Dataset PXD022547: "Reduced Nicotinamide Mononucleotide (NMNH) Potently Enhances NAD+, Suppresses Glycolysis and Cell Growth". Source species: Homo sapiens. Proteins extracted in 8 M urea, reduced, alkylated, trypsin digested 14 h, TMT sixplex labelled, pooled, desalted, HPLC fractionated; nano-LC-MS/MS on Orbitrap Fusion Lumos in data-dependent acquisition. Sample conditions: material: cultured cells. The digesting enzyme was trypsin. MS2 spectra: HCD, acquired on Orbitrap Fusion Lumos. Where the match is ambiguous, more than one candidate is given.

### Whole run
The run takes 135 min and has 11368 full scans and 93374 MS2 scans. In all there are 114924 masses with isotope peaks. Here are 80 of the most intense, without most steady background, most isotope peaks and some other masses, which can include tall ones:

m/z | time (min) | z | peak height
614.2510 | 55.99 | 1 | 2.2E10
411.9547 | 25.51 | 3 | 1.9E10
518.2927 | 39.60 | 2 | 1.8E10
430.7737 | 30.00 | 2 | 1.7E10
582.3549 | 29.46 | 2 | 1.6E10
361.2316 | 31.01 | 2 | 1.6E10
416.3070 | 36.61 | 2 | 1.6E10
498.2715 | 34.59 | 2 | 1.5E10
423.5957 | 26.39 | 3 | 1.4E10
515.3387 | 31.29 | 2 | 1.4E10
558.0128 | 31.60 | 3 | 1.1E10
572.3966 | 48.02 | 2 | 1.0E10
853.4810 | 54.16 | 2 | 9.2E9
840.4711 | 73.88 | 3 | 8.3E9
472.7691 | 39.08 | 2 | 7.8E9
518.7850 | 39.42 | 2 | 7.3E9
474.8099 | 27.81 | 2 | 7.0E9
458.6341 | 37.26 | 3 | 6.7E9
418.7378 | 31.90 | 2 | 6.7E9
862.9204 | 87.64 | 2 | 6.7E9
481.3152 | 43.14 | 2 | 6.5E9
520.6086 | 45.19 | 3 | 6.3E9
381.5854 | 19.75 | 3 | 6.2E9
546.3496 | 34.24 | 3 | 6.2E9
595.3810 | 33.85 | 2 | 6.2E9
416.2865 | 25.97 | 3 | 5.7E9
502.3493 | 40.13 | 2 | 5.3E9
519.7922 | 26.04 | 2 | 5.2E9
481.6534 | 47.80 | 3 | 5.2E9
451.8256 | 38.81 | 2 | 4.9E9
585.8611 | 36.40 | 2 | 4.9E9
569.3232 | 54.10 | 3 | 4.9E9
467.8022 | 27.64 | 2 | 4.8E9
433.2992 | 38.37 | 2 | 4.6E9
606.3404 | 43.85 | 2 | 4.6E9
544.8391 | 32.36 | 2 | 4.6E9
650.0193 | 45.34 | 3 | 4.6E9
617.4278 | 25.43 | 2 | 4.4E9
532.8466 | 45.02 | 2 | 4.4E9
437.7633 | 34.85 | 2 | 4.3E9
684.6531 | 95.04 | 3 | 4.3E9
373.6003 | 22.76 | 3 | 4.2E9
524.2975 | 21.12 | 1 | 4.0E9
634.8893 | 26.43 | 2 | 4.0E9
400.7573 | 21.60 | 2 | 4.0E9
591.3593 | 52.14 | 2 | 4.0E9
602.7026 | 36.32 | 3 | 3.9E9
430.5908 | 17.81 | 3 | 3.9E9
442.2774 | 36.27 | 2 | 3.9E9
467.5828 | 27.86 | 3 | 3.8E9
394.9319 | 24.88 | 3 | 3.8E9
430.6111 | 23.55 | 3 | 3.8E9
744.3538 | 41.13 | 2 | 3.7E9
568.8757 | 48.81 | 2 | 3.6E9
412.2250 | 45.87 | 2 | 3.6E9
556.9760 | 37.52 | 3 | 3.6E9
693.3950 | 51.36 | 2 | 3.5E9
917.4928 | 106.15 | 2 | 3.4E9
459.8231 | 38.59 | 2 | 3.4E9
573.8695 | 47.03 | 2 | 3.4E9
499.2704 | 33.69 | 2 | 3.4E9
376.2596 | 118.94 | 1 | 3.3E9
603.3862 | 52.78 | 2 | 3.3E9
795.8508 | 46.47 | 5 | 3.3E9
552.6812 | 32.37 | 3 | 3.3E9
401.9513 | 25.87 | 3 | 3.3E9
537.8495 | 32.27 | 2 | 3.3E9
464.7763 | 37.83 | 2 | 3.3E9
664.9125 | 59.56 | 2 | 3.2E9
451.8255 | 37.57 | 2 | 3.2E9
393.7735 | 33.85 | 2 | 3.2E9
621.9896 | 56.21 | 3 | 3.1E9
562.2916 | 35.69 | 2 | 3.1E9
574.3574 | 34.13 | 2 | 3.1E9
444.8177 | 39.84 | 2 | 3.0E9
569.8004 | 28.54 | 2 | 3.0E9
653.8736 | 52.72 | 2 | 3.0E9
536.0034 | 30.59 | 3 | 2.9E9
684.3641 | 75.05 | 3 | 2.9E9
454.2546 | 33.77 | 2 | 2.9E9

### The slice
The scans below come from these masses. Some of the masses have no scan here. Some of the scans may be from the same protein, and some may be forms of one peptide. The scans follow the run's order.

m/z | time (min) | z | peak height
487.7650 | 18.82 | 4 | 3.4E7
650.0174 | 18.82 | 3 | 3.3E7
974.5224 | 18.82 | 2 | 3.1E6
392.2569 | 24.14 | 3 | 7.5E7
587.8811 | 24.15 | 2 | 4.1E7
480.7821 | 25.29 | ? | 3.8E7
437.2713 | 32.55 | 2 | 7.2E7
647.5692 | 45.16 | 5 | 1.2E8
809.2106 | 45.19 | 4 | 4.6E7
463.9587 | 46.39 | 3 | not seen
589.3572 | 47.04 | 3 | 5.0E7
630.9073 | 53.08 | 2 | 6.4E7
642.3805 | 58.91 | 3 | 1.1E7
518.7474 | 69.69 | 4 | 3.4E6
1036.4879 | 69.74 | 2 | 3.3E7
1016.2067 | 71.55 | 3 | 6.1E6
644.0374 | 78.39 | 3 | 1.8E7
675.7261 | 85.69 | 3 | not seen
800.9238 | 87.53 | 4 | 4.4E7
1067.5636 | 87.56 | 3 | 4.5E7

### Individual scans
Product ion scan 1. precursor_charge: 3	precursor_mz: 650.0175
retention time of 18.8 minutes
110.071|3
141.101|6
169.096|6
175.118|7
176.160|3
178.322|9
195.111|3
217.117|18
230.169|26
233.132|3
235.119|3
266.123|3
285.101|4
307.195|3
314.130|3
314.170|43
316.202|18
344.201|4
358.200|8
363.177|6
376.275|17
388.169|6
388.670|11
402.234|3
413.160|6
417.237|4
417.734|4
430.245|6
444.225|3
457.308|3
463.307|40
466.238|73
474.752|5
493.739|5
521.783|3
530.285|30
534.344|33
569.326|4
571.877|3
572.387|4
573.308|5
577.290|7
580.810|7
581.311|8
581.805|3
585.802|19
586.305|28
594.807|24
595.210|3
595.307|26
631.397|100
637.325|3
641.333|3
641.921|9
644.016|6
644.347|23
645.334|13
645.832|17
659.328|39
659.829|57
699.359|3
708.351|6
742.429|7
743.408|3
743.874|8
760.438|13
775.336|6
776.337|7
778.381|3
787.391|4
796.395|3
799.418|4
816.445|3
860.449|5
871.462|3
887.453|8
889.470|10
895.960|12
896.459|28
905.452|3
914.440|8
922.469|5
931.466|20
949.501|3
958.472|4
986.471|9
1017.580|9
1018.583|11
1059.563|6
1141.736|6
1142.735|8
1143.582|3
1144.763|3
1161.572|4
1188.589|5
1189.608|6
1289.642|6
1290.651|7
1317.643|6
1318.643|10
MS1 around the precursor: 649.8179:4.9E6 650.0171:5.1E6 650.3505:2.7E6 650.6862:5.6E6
Matches: {"AREETDK[TMT6plex]EEPASK[TMT6plex]": "99%"}
From: Lupus La protein (SSB, P05455)
Peak labels: y1 = 376.275; y2 = 463.307; y3 = 534.344; y4 = 631.397; y4^2+ = 316.202; y5 = 760.438; b7 = 1059.563; b7^2+ = 530.285; b8^2+ = 594.807; b9 = 1317.643; b9^2+ = 659.328; y4-18^2+ = 307.195; y5-18 = 742.429; y5-17 = 743.408; y6-18 = 871.462; b8-18^2+ = 585.802; b12-17^2+ = 778.381; prec-18^3+ = 644.016; prec-17^3+ = 644.347; tag ion = 230.169; b8-18^2+ 13C = 586.305; b8^2+ 13C = 595.307; b9^2+ 13C = 659.829; b9 13C = 1318.643

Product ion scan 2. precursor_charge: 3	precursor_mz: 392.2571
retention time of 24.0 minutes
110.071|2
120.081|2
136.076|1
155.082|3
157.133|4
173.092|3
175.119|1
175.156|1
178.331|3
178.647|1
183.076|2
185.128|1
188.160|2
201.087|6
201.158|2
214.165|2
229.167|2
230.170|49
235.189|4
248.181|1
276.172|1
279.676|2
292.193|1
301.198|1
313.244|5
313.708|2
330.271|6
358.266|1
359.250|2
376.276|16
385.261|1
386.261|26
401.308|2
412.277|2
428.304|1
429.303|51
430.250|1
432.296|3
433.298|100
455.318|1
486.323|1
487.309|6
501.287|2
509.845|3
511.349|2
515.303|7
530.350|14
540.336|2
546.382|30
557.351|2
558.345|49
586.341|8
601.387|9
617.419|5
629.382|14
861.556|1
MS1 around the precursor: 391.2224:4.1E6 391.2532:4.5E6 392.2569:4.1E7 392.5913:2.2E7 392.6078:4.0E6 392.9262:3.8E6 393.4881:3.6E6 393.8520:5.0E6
Matches: {"AK[TMT6plex]EALGK[TMT6plex]": "98%"}
From: Lupus La protein (SSB, P05455)
Peak labels: y1 = 376.276; y2 = 433.298; y3 = 546.382; y4 = 617.419; b2 = 429.303; b3 = 558.345; b3^2+ = 279.676; b4 = 629.382; y1-18 = 358.266; y1-17 = 359.250; b2-17 = 412.277; b3-18 = 540.336; a2 = 401.308; a3 = 530.350; a4 = 601.387; int(AL-28) = 157.133; int(EA-28) = 173.092; int(EA-18) = 183.076; int(AL) = 185.128; int(EA) = 201.087; int(K[TMT6plex]E) = 487.309; tag ion = 230.170

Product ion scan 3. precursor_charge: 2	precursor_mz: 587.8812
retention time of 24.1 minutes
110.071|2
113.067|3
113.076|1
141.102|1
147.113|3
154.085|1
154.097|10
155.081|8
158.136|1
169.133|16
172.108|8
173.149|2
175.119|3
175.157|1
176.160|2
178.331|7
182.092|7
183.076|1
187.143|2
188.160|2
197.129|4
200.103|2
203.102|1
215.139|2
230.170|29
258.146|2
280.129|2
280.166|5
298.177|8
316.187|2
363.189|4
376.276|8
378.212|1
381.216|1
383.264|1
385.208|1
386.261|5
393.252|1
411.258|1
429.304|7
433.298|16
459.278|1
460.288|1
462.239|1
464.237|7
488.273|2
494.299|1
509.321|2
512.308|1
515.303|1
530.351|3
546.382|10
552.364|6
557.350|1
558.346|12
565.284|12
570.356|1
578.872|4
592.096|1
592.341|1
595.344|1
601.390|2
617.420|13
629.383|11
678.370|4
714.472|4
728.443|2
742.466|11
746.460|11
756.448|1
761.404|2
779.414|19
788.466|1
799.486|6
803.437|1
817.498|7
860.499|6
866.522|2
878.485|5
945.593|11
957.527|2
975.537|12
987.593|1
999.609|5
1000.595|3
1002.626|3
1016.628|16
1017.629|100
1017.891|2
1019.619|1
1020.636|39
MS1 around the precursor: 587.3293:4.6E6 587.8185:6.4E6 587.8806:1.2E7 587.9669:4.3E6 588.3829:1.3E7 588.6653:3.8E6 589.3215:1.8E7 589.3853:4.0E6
The same neutral mass as scan 2, in a different charge state and at about the same time. Recurring here: that scan's b2, b3, b4, y1, y2, y3 and y4.
Matches: {"AK[TMT6plex]EALGK[TMT6plex]": "99%"}
From: Lupus La protein (SSB, P05455)
Peak labels: y1 = 376.276; y2 = 433.298; y3 = 546.382; y4 = 617.420; y5 = 746.460; y6^2+ = 552.364; b2 = 429.304; b3 = 558.346; b4 = 629.383; b5 = 742.466; b6 = 799.486; a3 = 530.351; a4 = 601.390; a5 = 714.472; prec-18^2+ = 578.872; tag ion = 230.170

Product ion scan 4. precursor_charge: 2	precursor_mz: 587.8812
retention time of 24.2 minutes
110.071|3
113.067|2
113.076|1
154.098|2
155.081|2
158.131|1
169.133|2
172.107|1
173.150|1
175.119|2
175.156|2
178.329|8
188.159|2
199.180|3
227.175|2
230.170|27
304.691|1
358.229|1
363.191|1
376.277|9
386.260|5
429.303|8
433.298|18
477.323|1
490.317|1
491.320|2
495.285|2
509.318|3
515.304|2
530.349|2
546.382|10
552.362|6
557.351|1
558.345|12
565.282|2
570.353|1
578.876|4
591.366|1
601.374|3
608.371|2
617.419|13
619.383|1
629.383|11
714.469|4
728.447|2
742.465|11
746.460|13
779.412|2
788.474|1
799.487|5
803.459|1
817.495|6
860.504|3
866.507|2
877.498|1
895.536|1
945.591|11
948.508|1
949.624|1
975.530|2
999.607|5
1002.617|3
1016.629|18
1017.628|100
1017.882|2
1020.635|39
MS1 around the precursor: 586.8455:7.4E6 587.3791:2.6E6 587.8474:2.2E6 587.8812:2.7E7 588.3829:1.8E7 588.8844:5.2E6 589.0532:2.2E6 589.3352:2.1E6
Same precursor as scan 3 and at about the same time. Shared peaks include that scan's b5, b6, y1, y2, y3, y4, y5 and y6^2+.
Matches: {"AK[TMT6plex]EALGK[TMT6plex]": "99%"}
From: Lupus La protein (SSB, P05455)
Peak labels: y1 = 376.277; y2 = 433.298; y3 = 546.382; y4 = 617.419; y5 = 746.460; y6^2+ = 552.362; b2 = 429.303; b3 = 558.345; b4 = 629.383; b5 = 742.465; b6 = 799.487; y5-18 = 728.447; a3 = 530.349; a5 = 714.469; prec-18^2+ = 578.876; tag ion = 230.170

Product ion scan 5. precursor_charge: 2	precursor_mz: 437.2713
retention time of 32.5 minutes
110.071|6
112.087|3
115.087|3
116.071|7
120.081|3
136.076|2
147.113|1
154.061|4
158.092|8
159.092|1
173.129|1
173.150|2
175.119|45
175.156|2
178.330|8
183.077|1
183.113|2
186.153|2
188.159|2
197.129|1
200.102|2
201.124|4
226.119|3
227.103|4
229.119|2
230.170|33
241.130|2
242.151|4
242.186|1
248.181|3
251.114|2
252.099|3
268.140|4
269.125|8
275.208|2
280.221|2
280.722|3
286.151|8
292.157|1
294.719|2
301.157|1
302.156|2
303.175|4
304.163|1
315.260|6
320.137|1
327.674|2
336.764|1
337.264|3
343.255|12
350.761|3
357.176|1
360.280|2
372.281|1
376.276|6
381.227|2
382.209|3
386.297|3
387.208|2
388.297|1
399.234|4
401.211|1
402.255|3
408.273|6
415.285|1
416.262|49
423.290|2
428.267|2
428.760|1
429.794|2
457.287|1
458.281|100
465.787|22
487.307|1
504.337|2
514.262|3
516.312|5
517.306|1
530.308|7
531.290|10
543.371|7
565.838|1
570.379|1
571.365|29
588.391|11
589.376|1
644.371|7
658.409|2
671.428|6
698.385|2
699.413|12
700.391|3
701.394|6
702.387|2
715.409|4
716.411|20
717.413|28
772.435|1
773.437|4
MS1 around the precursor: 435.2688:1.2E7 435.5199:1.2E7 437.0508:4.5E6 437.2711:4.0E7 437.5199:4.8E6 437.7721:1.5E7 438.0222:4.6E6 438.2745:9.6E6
Matches: not identified

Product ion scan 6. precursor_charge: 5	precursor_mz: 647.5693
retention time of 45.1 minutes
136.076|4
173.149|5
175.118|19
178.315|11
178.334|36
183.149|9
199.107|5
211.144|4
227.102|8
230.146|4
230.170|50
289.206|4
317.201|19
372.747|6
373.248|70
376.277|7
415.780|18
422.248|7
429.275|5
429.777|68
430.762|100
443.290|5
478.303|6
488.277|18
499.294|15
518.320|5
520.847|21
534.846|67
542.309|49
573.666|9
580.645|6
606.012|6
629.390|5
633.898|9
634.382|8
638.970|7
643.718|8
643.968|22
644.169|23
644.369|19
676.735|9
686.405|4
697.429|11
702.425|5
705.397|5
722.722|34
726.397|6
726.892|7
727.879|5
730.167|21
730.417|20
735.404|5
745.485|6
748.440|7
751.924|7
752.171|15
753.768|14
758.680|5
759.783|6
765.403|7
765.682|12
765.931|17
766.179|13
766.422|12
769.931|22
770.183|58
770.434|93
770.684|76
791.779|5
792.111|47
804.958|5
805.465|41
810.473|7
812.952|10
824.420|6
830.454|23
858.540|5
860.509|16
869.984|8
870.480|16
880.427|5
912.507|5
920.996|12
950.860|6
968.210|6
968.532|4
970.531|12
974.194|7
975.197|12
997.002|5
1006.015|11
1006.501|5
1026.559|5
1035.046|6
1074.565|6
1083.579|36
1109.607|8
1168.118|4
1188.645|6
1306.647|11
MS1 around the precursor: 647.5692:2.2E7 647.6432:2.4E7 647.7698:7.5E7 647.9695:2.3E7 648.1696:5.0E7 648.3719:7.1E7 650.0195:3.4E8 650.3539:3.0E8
Matches: {"[TMT6plex]-SPSK[TMT6plex]PLPEVTDEYK[TMT6plex]N[Deamidated]DVK[TMT6plex]NR": "99%"}
From: Lupus La protein (SSB, P05455)
Peak labels: y1 = 175.118; y4 = 745.485; y4^2+ = 373.248; y5 = 860.509; y5^2+ = 430.762; y6^2+ = 488.277; y8^2+ = 748.440; y8^3+ = 499.294; y9^2+ = 812.952; y9^3+ = 542.309; y10^2+ = 870.480; y10^3+ = 580.645; y11^2+ = 920.996; y12^2+ = 970.531; y13^2+ = 1035.046; y14^2+ = 1083.579; y14^3+ = 722.722; y16^2+ = 1188.645; b1 = 317.201; b4 = 858.540; b4^2+ = 429.777; b5^2+ = 478.303; b6^2+ = 534.846; b9^2+ = 697.429; b11^2+ = 805.465; b12^2+ = 869.984; b14^3+ = 753.768; b15^3+ = 792.111; b16^3+ = 830.454; y3-17 = 629.390; y5-17^2+ = 422.248; y14-18^2+ = 1074.565; a1 = 289.206; prec-18^5+ = 643.968; prec-17^5+ = 644.169; int(PL-28) = 183.149; int(PE-28) = 199.107; int(PL) = 211.144; int(PE) = 227.102; int(DVK[TMT6plex]N) = 686.405; int(DEYK[TMT6plex]) = 765.403; Imm-Y = 136.076; tag ion = 230.170; prec-17^5+ 13C = 644.369

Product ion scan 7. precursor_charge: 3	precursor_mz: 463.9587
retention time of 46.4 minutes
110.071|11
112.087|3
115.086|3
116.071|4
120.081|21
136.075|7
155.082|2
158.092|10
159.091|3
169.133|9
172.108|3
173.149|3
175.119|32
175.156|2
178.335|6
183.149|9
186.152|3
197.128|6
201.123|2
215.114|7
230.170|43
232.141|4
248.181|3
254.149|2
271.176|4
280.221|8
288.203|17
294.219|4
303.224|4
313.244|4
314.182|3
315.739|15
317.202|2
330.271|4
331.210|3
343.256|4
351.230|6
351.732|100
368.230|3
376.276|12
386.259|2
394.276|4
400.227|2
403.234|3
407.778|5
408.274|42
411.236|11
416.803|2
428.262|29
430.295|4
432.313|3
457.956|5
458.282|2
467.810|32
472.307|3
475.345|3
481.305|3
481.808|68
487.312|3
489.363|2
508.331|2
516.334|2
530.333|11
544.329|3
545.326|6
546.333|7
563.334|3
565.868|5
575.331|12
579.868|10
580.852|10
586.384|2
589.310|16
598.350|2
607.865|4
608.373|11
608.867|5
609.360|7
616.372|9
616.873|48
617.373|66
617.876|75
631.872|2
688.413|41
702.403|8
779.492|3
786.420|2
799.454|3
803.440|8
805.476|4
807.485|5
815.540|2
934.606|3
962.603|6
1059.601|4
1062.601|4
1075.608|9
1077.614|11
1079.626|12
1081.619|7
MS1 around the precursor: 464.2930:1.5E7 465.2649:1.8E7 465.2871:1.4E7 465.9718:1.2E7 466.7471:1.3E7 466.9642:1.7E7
Matches: {"[TMT6plex]-K[TMT6plex]DLFPVGR": "99%"}
From: Quinone oxidoreductase-like protein 1 (CRYZL1, O95825)
Peak labels: y1 = 175.119; y2 = 232.141; y3 = 331.210; y4 = 428.262; y5 = 575.331; y6 = 688.413; y7 = 803.440; b1^2+ = 294.219; b2^2+ = 351.732; b3 = 815.540; b3^2+ = 408.274; b4 = 962.603; b4^2+ = 481.808; b5^2+ = 530.333; b6^2+ = 579.868; b7^2+ = 608.373; y1-17 = 158.092; y2-17 = 215.114; y3-17 = 314.182; y4-17 = 411.236; y7-17 = 786.420; prec-18^3+ = 457.956; prec-17^3+ = 458.282; int(PV-28) = 169.133; int(PV) = 197.128; int(PVG) = 254.149; Imm-R-17 = 112.087; Imm-F = 120.081; tag ion = 230.170

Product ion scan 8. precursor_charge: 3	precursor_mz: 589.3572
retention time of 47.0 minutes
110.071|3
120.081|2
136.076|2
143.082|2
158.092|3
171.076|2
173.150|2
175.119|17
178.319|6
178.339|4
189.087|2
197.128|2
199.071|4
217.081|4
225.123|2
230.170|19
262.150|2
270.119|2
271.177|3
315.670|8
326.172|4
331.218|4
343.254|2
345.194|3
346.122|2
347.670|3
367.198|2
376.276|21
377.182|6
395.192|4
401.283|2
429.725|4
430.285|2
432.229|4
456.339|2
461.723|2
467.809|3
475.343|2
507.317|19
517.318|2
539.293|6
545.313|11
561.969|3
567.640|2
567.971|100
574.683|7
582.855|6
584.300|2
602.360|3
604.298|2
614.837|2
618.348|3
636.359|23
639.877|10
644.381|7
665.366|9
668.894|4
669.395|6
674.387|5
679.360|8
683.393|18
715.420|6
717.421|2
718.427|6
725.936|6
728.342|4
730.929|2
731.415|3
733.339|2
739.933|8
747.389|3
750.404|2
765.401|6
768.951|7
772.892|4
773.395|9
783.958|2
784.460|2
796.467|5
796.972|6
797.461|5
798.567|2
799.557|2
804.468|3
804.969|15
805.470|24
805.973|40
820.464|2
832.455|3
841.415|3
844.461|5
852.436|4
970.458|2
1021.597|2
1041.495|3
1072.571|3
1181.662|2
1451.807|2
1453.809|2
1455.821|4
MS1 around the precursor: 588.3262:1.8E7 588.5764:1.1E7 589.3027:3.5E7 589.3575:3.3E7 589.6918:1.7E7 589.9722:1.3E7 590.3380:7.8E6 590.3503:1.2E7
Matches: {"[TMT6plex]-TVFK[TMT6plex]TENSILR": "99%"}
From: CTP synthase 2 (CTPS2, Q9NRF8)
Peak labels: y1 = 175.119; y3 = 401.283; y5 = 602.360; y7 = 832.455; y9^2+ = 668.894; y10^2+ = 718.427; b1 = 331.218; b2 = 430.285; b4^2+ = 467.809; b6^2+ = 582.855; b7^2+ = 639.877; b8^2+ = 683.393; b9^2+ = 739.933; y1-17 = 158.092; y2-17 = 271.177; b8-18^2+ = 674.387; b9-18^2+ = 730.929; Imm-F = 120.081; tag ion = 230.170
Likely interfering peptide: [TMT6plex]-DSIVAELDREM[Oxidation]SR/3 at m/z 589.30, with y2 = 262.150; b2 = 432.229; b3 = 545.313; b4 = 644.381; b5 = 715.420; b6 = 844.461; b8 = 1072.571

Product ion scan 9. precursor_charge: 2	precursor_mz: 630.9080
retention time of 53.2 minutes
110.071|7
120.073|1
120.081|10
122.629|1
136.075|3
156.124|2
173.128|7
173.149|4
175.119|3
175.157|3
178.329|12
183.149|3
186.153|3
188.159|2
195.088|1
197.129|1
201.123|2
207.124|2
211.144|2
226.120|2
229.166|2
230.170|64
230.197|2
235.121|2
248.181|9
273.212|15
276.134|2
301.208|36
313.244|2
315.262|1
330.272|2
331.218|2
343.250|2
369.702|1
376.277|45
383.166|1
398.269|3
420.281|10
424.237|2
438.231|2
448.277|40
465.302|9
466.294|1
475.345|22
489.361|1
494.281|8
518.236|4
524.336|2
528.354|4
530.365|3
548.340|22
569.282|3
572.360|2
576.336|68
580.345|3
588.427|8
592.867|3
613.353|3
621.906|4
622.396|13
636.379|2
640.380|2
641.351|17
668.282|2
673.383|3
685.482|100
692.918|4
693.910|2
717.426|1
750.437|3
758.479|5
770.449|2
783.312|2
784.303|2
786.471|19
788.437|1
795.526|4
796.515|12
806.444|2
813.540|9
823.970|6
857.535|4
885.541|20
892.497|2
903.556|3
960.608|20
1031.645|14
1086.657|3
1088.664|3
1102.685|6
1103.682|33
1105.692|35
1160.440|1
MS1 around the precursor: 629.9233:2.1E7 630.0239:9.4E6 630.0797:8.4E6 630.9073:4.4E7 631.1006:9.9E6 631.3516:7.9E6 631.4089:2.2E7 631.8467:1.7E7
Matches: {"[TMT6plex]-AFQPLVK[TMT6plex]": "99%"}
From: Deoxyribonuclease-2-alpha (DNASE2, O00115)
Peak labels: y1 = 376.277; y2 = 475.345; y3 = 588.427; y4 = 685.482; y5 = 813.540; y6 = 960.608; b1 = 301.208; b2 = 448.277; b3 = 576.336; b4 = 673.383; b5 = 786.471; b6 = 885.541; y5-17 = 796.515; a1 = 273.212; a2 = 420.281; a3 = 548.340; a5 = 758.479; prec-18^2+ = 621.906; prec-17^2+ = 622.396; int(PL-28) = 183.149; int(PL) = 211.144; int(QP) = 226.120; int(FQ) = 276.134; Imm-F = 120.081; tag ion = 230.170

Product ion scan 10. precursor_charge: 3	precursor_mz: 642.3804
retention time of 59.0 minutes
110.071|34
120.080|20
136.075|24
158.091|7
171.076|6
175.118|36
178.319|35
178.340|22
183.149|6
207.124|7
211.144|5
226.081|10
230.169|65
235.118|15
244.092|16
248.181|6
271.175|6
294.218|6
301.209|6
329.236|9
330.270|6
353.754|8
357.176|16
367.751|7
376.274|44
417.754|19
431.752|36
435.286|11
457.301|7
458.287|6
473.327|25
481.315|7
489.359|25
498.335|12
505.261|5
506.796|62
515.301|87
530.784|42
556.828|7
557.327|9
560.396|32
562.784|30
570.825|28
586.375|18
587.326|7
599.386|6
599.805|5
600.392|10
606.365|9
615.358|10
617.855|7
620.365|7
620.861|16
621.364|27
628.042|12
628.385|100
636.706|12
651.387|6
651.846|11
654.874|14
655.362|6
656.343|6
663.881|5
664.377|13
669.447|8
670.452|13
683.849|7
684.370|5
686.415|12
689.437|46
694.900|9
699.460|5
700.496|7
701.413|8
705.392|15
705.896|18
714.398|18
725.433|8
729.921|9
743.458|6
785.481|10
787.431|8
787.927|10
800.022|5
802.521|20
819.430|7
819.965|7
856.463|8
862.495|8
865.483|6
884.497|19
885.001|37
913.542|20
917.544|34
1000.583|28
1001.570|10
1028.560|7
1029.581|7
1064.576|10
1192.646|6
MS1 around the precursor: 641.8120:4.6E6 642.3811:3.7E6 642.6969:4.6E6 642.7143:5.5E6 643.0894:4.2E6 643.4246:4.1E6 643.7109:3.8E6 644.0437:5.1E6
Matches: not identified
Seems to contain ions of: [TMT6plex]-AVDIPHM[Oxidation]DIEALK[TMT6plex]/3 at m/z 642.70, with y1 = 376.274; y2 = 489.359; b3 = 515.301; y3 = 560.396; b4 = 628.385; y4 = 689.437; y5 = 802.521; b6 = 862.495; y6 = 917.544

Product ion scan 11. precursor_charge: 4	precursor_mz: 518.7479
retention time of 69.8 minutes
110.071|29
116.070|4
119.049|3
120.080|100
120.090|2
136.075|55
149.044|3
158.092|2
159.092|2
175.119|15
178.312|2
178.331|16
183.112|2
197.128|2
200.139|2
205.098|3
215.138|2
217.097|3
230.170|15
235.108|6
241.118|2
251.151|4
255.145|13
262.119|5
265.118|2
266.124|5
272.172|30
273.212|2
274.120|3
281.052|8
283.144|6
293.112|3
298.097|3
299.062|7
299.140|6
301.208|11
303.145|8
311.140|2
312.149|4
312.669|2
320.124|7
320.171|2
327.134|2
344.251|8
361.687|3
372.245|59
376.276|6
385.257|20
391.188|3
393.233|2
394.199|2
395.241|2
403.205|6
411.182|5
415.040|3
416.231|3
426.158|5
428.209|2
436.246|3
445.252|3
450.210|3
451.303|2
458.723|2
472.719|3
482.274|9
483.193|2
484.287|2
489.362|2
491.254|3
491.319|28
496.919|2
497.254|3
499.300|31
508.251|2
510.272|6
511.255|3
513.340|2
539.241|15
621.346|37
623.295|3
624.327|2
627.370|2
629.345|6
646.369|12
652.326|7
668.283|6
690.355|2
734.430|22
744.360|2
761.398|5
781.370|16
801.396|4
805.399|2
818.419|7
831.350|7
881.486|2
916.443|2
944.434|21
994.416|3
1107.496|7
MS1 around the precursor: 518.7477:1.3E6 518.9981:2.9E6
Matches: {"IC[Carbamidomethyl]HQIEYYFGDFNLPR": "99%"}
From: Lupus La protein (SSB, P05455)
Peak labels: y1 = 175.119; y2 = 272.172; y3 = 385.257; y4 = 499.300; y5 = 646.369; y6 = 761.398; y7 = 818.419; b2 = 274.120; b3 = 411.182; b4 = 539.241; b5 = 652.326; b6 = 781.370; b6^2+ = 391.188; b7 = 944.434; b7^2+ = 472.719; b8 = 1107.496; y1-17 = 158.092; y2-17 = 255.145; y4-17 = 482.274; y5-17 = 629.345; y7-17 = 801.396; a5 = 624.327; a7 = 916.443; int(FG) = 205.098; int(FN) = 262.119; int(EY-28) = 265.118; int(HQ) = 266.124; int(YF-28) = 283.144; int(EY) = 293.112; int(C[Carbamidomethyl]H) = 298.097; int(YY-28) = 299.140; int(YF) = 311.140; int(FGD) = 320.124; int(YY) = 327.134; int(C[Carbamidomethyl]HQ) = 426.158; int(HQIE) = 508.251; Imm-H = 110.071; Imm-F = 120.080; Imm-Y = 136.075

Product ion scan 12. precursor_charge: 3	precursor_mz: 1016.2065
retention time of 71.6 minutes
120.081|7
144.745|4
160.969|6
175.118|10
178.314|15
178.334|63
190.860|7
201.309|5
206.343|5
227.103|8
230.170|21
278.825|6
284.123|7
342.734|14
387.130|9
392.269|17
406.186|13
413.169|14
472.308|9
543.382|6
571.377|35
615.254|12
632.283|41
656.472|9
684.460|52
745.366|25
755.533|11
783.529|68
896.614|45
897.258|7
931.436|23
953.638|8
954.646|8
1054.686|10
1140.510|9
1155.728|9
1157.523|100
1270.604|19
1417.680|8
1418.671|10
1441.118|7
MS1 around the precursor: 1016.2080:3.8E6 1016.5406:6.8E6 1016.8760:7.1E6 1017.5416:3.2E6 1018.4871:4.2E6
Matches: {"K[TMT6plex]NVLVIGTTGSQTTFLPEGELPEC[Carbamidomethyl]AR": "75%", "[TMT6plex]-KNVLVIGTTGSQTTFLPEGELPEC[Carbamidomethyl]AR": "20%"}
The peaks do not settle the modification site.
From: Protein DDI1 homolog 2 (DDI2, Q5TDH0)
Peak labels, taking the likeliest candidate: y1 = 175.118; y3 = 406.186; y5 = 632.283; y6 = 745.366; y8 = 931.436; y10 = 1157.523; y11 = 1270.604; y12 = 1417.680; b2 = 472.308; b3 = 571.377; b4 = 684.460; b4^2+ = 342.734; b5 = 783.529; b5^2+ = 392.269; b6 = 896.614; b7 = 953.638; b8 = 1054.686; b9 = 1155.728; y5-17 = 615.254; a3 = 543.382; a5 = 755.533; int(PE) = 227.103; int(PEG) = 284.123; int(PEC[Carbamidomethyl]) = 387.130; int(PEGE) = 413.169; Imm-F = 120.081; tag ion = 230.170; b7 13C = 954.646; y12 13C = 1418.671

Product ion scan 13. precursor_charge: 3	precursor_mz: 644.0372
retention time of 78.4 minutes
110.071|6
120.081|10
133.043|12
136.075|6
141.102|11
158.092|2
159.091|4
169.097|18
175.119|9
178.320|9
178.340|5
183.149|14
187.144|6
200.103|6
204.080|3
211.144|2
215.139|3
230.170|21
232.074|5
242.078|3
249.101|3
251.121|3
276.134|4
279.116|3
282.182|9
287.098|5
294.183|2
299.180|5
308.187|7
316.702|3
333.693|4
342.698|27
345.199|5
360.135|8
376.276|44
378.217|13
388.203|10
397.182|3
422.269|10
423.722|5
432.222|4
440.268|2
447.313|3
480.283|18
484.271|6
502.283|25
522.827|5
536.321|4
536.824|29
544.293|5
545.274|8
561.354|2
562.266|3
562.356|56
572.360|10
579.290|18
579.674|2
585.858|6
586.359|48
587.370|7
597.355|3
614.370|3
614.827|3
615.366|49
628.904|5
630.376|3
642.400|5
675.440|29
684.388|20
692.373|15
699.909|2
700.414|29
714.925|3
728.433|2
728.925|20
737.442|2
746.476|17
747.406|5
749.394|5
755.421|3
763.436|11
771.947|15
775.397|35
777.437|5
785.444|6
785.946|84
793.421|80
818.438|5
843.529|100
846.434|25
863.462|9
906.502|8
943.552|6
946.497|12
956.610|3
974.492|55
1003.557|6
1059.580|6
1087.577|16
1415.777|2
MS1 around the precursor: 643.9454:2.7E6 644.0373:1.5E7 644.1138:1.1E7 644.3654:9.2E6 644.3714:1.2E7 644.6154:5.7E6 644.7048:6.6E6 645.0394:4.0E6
Matches: {"[TMT6plex]-GGGTLC[Carbamidomethyl]AQLPALWK[TMT6plex]": "99%"}
From: Deoxyribonuclease-2-alpha (DNASE2, O00115)
Peak labels: y1 = 376.276; y2 = 562.356; y3 = 675.440; y4 = 746.476; y5 = 843.529; y5^2+ = 422.269; y6 = 956.610; b4 = 502.283; b5 = 615.366; b6 = 775.397; b7 = 846.434; b8 = 974.492; b9 = 1087.577; y12-17^2+ = 785.444; b4-18 = 484.271; b5-18 = 597.355; a5 = 587.370; a6 = 747.406; a7 = 818.438; a8 = 946.497; a9 = 1059.580; int(LPA) = 282.182; int(C[Carbamidomethyl]AQ) = 360.135; Imm-C(cam) = 133.043; Imm-W = 159.091; tag ion = 230.170

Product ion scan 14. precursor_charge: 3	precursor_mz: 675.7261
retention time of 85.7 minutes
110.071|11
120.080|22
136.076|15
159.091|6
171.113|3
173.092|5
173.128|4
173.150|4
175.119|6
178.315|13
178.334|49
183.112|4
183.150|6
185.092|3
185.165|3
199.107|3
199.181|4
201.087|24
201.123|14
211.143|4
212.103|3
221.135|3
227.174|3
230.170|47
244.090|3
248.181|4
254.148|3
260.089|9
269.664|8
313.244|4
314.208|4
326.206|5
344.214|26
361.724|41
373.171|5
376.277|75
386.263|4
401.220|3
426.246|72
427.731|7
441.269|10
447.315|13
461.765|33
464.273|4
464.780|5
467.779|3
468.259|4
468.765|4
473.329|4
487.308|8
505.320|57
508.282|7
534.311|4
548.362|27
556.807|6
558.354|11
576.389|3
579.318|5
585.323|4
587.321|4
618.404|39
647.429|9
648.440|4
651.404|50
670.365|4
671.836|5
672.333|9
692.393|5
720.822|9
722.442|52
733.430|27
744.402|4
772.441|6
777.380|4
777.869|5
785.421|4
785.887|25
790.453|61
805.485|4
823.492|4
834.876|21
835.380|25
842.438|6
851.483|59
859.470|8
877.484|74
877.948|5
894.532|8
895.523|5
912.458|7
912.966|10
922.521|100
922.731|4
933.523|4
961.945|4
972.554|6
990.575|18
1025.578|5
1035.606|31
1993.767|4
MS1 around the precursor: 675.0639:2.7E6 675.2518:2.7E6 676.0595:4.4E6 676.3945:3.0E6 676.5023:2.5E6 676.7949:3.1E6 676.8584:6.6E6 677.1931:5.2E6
Matches: {"[TMT6plex]-NPPLAEALLSGDLEK[TMT6plex]": "99%"}
From: Protein DDI1 homolog 2 (DDI2, Q5TDH0)
Peak labels: y1 = 376.277; y2 = 505.320; y3 = 618.404; y4 = 733.430; y5 = 790.453; y6 = 877.484; y7 = 990.575; b1 = 344.214; b2 = 441.269; b4 = 651.404; b5 = 722.442; b6 = 851.483; b7 = 922.521; b8 = 1035.606; y2-18 = 487.308; y5-18 = 772.441; y6-18 = 859.470; y7-18 = 972.554; a6 = 823.492; a7 = 894.532; int(AE-28) = 173.092; int(LS-28) = 173.128; int(LS-18) = 183.112; int(PL-28) = 183.150; int(LL-28) = 199.181; int(AE) = 201.087; int(LS) = 201.123; int(PL) = 211.143; int(LL) = 227.174; int(SGD) = 260.089; int(LLS) = 314.208; int(LSGD) = 373.171; int(PPLAEA) = 579.318; tag ion = 230.170

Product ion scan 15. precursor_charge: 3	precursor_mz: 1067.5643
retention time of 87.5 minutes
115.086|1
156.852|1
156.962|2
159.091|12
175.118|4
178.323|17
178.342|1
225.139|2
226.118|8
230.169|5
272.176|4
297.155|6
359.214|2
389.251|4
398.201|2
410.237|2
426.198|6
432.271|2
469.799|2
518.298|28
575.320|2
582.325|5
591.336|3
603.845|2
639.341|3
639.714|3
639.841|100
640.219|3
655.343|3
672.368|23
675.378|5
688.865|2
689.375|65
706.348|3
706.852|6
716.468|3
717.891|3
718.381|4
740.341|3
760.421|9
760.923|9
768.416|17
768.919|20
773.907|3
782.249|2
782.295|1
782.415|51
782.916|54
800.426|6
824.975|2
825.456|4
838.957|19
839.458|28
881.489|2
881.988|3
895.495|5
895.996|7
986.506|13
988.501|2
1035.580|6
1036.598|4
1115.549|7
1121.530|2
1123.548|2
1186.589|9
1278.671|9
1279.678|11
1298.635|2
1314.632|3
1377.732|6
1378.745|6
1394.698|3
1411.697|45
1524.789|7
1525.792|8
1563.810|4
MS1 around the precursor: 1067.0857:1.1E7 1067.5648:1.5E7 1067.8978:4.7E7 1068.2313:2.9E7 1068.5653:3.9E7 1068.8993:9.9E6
Matches: {"[TMT6plex]-EK[TMT6plex]FGDQDVWILPQAEWQPGETLR": "99%"}
From: Large ribosomal subunit protein mL46 (MRPL46, Q9H2W6)
Peak labels: y1 = 175.118; y3 = 389.251; y4 = 518.298; y5 = 575.320; y6 = 672.368; y7 = 800.426; y8 = 986.506; y9 = 1115.549; y10 = 1186.589; y11 = 1314.632; y12 = 1411.697; y12^2+ = 706.348; y13 = 1524.789; b1 = 359.214; b2 = 716.468; b3^2+ = 432.271; b5 = 1035.580; b6^2+ = 582.325; b7 = 1278.671; b7^2+ = 639.841; b8 = 1377.732; b8^2+ = 689.375; b9 = 1563.810; b9^2+ = 782.415; b10^2+ = 838.957; b11^2+ = 895.495; y6-17 = 655.343; b9-17^2+ = 773.907; int(PQ) = 226.118; int(PQA) = 297.155; int(LPQA) = 410.237; int(PQAE) = 426.198; int(PQAEWQ) = 740.341; Imm-W = 159.091; tag ion = 230.169; b9^2+ 13C = 782.916; b10^2+ 13C = 839.458; b11^2+ 13C = 895.996; b7 13C = 1279.678; b8 13C = 1378.745; y13 13C = 1525.792

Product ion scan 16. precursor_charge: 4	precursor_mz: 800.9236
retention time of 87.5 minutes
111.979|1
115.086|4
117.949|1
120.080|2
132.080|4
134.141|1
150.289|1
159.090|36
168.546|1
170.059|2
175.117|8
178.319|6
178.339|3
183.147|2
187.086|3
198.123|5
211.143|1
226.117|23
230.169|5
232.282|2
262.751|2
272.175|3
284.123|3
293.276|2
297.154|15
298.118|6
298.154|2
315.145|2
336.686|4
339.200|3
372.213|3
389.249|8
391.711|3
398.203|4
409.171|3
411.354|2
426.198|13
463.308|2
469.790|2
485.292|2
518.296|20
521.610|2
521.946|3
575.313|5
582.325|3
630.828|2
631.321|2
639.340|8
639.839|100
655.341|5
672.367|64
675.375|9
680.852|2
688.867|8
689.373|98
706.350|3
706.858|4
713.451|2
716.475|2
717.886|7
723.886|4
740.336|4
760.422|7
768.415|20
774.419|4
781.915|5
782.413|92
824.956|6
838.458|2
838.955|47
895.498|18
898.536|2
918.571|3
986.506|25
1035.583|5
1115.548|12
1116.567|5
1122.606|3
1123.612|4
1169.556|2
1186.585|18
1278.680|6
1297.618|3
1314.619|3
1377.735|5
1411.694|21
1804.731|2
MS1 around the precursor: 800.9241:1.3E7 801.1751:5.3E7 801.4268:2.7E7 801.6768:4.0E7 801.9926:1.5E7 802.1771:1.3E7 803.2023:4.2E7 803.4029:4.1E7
Same neutral mass as scan 15, at another charge and at about the same time. The peaks in common include that scan's y4, y5, y6, y8, y9, y10, y12 and y12^2+.
Matches: {"[TMT6plex]-EK[TMT6plex]FGDQDVWILPQAEWQPGETLR": "99%"}
From: Large ribosomal subunit protein mL46 (MRPL46, Q9H2W6)
Peak labels: y1 = 175.117; y3 = 389.249; y4 = 518.296; y5 = 575.313; y6 = 672.367; y6^2+ = 336.686; y8 = 986.506; y9 = 1115.548; y10 = 1186.585; y12 = 1411.694; y12^2+ = 706.350; b2 = 716.475; b5 = 1035.583; b6^2+ = 582.325; b7 = 1278.680; b7^2+ = 639.839; b8 = 1377.735; b8^2+ = 689.373; b9^2+ = 782.413; b10^2+ = 838.955; b11^2+ = 895.498; y6-17 = 655.341; y7-18^2+ = 391.711; y11-17 = 1297.618; b7-18^2+ = 630.828; b7-17^2+ = 631.321; b8-17^2+ = 680.852; int(LP-28) = 183.147; int(PQ-28) = 198.123; int(LP) = 211.143; int(PQ) = 226.117; int(PGE) = 284.123; int(PQA) = 297.154; int(WQ) = 315.145; int(LPQ) = 339.200; int(PQAE) = 426.198; int(PQAEWQ) = 740.336; Imm-F = 120.080; Imm-W = 159.090; tag ion = 230.169; y12^2+ 13C = 706.858

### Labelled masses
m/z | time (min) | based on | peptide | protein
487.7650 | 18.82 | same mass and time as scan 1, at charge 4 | AREETDK[TMT6plex]EEPASK[TMT6plex] | SSB
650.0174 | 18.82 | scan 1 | AREETDK[TMT6plex]EEPASK[TMT6plex] | SSB
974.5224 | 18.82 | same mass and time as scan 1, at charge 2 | AREETDK[TMT6plex]EEPASK[TMT6plex] | SSB
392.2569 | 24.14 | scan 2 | AK[TMT6plex]EALGK[TMT6plex] | SSB
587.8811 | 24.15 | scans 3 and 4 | AK[TMT6plex]EALGK[TMT6plex] | SSB
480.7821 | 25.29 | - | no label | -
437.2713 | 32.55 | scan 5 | no label | -
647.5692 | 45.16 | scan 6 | [TMT6plex]-SPSK[TMT6plex]PLPEVTDEYK[TMT6plex]N[Deamidated]DVK[TMT6plex]NR | SSB
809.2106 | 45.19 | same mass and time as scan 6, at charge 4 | [TMT6plex]-SPSK[TMT6plex]PLPEVTDEYK[TMT6plex]N[Deamidated]DVK[TMT6plex]NR | SSB
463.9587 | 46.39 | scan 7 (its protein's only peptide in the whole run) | [TMT6plex]-K[TMT6plex]DLFPVGR | CRYZL1 (rests on one peptide)
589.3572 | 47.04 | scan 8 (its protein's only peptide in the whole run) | [TMT6plex]-TVFK[TMT6plex]TENSILR | CTPS2 (rests on one peptide)
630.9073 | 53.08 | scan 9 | [TMT6plex]-AFQPLVK[TMT6plex] | DNASE2
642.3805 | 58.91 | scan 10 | no label | -
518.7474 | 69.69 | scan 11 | IC[Carbamidomethyl]HQIEYYFGDFNLPR | SSB
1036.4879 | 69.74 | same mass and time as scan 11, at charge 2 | IC[Carbamidomethyl]HQIEYYFGDFNLPR | SSB
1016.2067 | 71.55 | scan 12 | K[TMT6plex]NVLVIGTTGSQTTFLPEGELPEC[Carbamidomethyl]AR (site uncertain) | DDI2
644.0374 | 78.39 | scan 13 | [TMT6plex]-GGGTLC[Carbamidomethyl]AQLPALWK[TMT6plex] | DNASE2
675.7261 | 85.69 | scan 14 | [TMT6plex]-NPPLAEALLSGDLEK[TMT6plex] | DDI2
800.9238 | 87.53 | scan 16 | [TMT6plex]-EK[TMT6plex]FGDQDVWILPQAEWQPGETLR | MRPL46
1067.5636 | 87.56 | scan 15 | [TMT6plex]-EK[TMT6plex]FGDQDVWILPQAEWQPGETLR | MRPL46

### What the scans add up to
- Scans 1, 2, 3, 4, 6 and 11: 4 peptides of Lupus La protein (SSB, P05455). These scans cover residues 17-32, 92-111, 279-285 and 385-397 of its 408 residues.
- Scans 9 and 13: 2 peptides of Deoxyribonuclease-2-alpha (DNASE2, O00115). These scans cover residues 322-342 of its 360 residues.
- Scans 12 and 14: 2 peptides of Protein DDI1 homolog 2 (DDI2, Q5TDH0). These scans cover residues 156-170 and 338-363 of its 399 residues.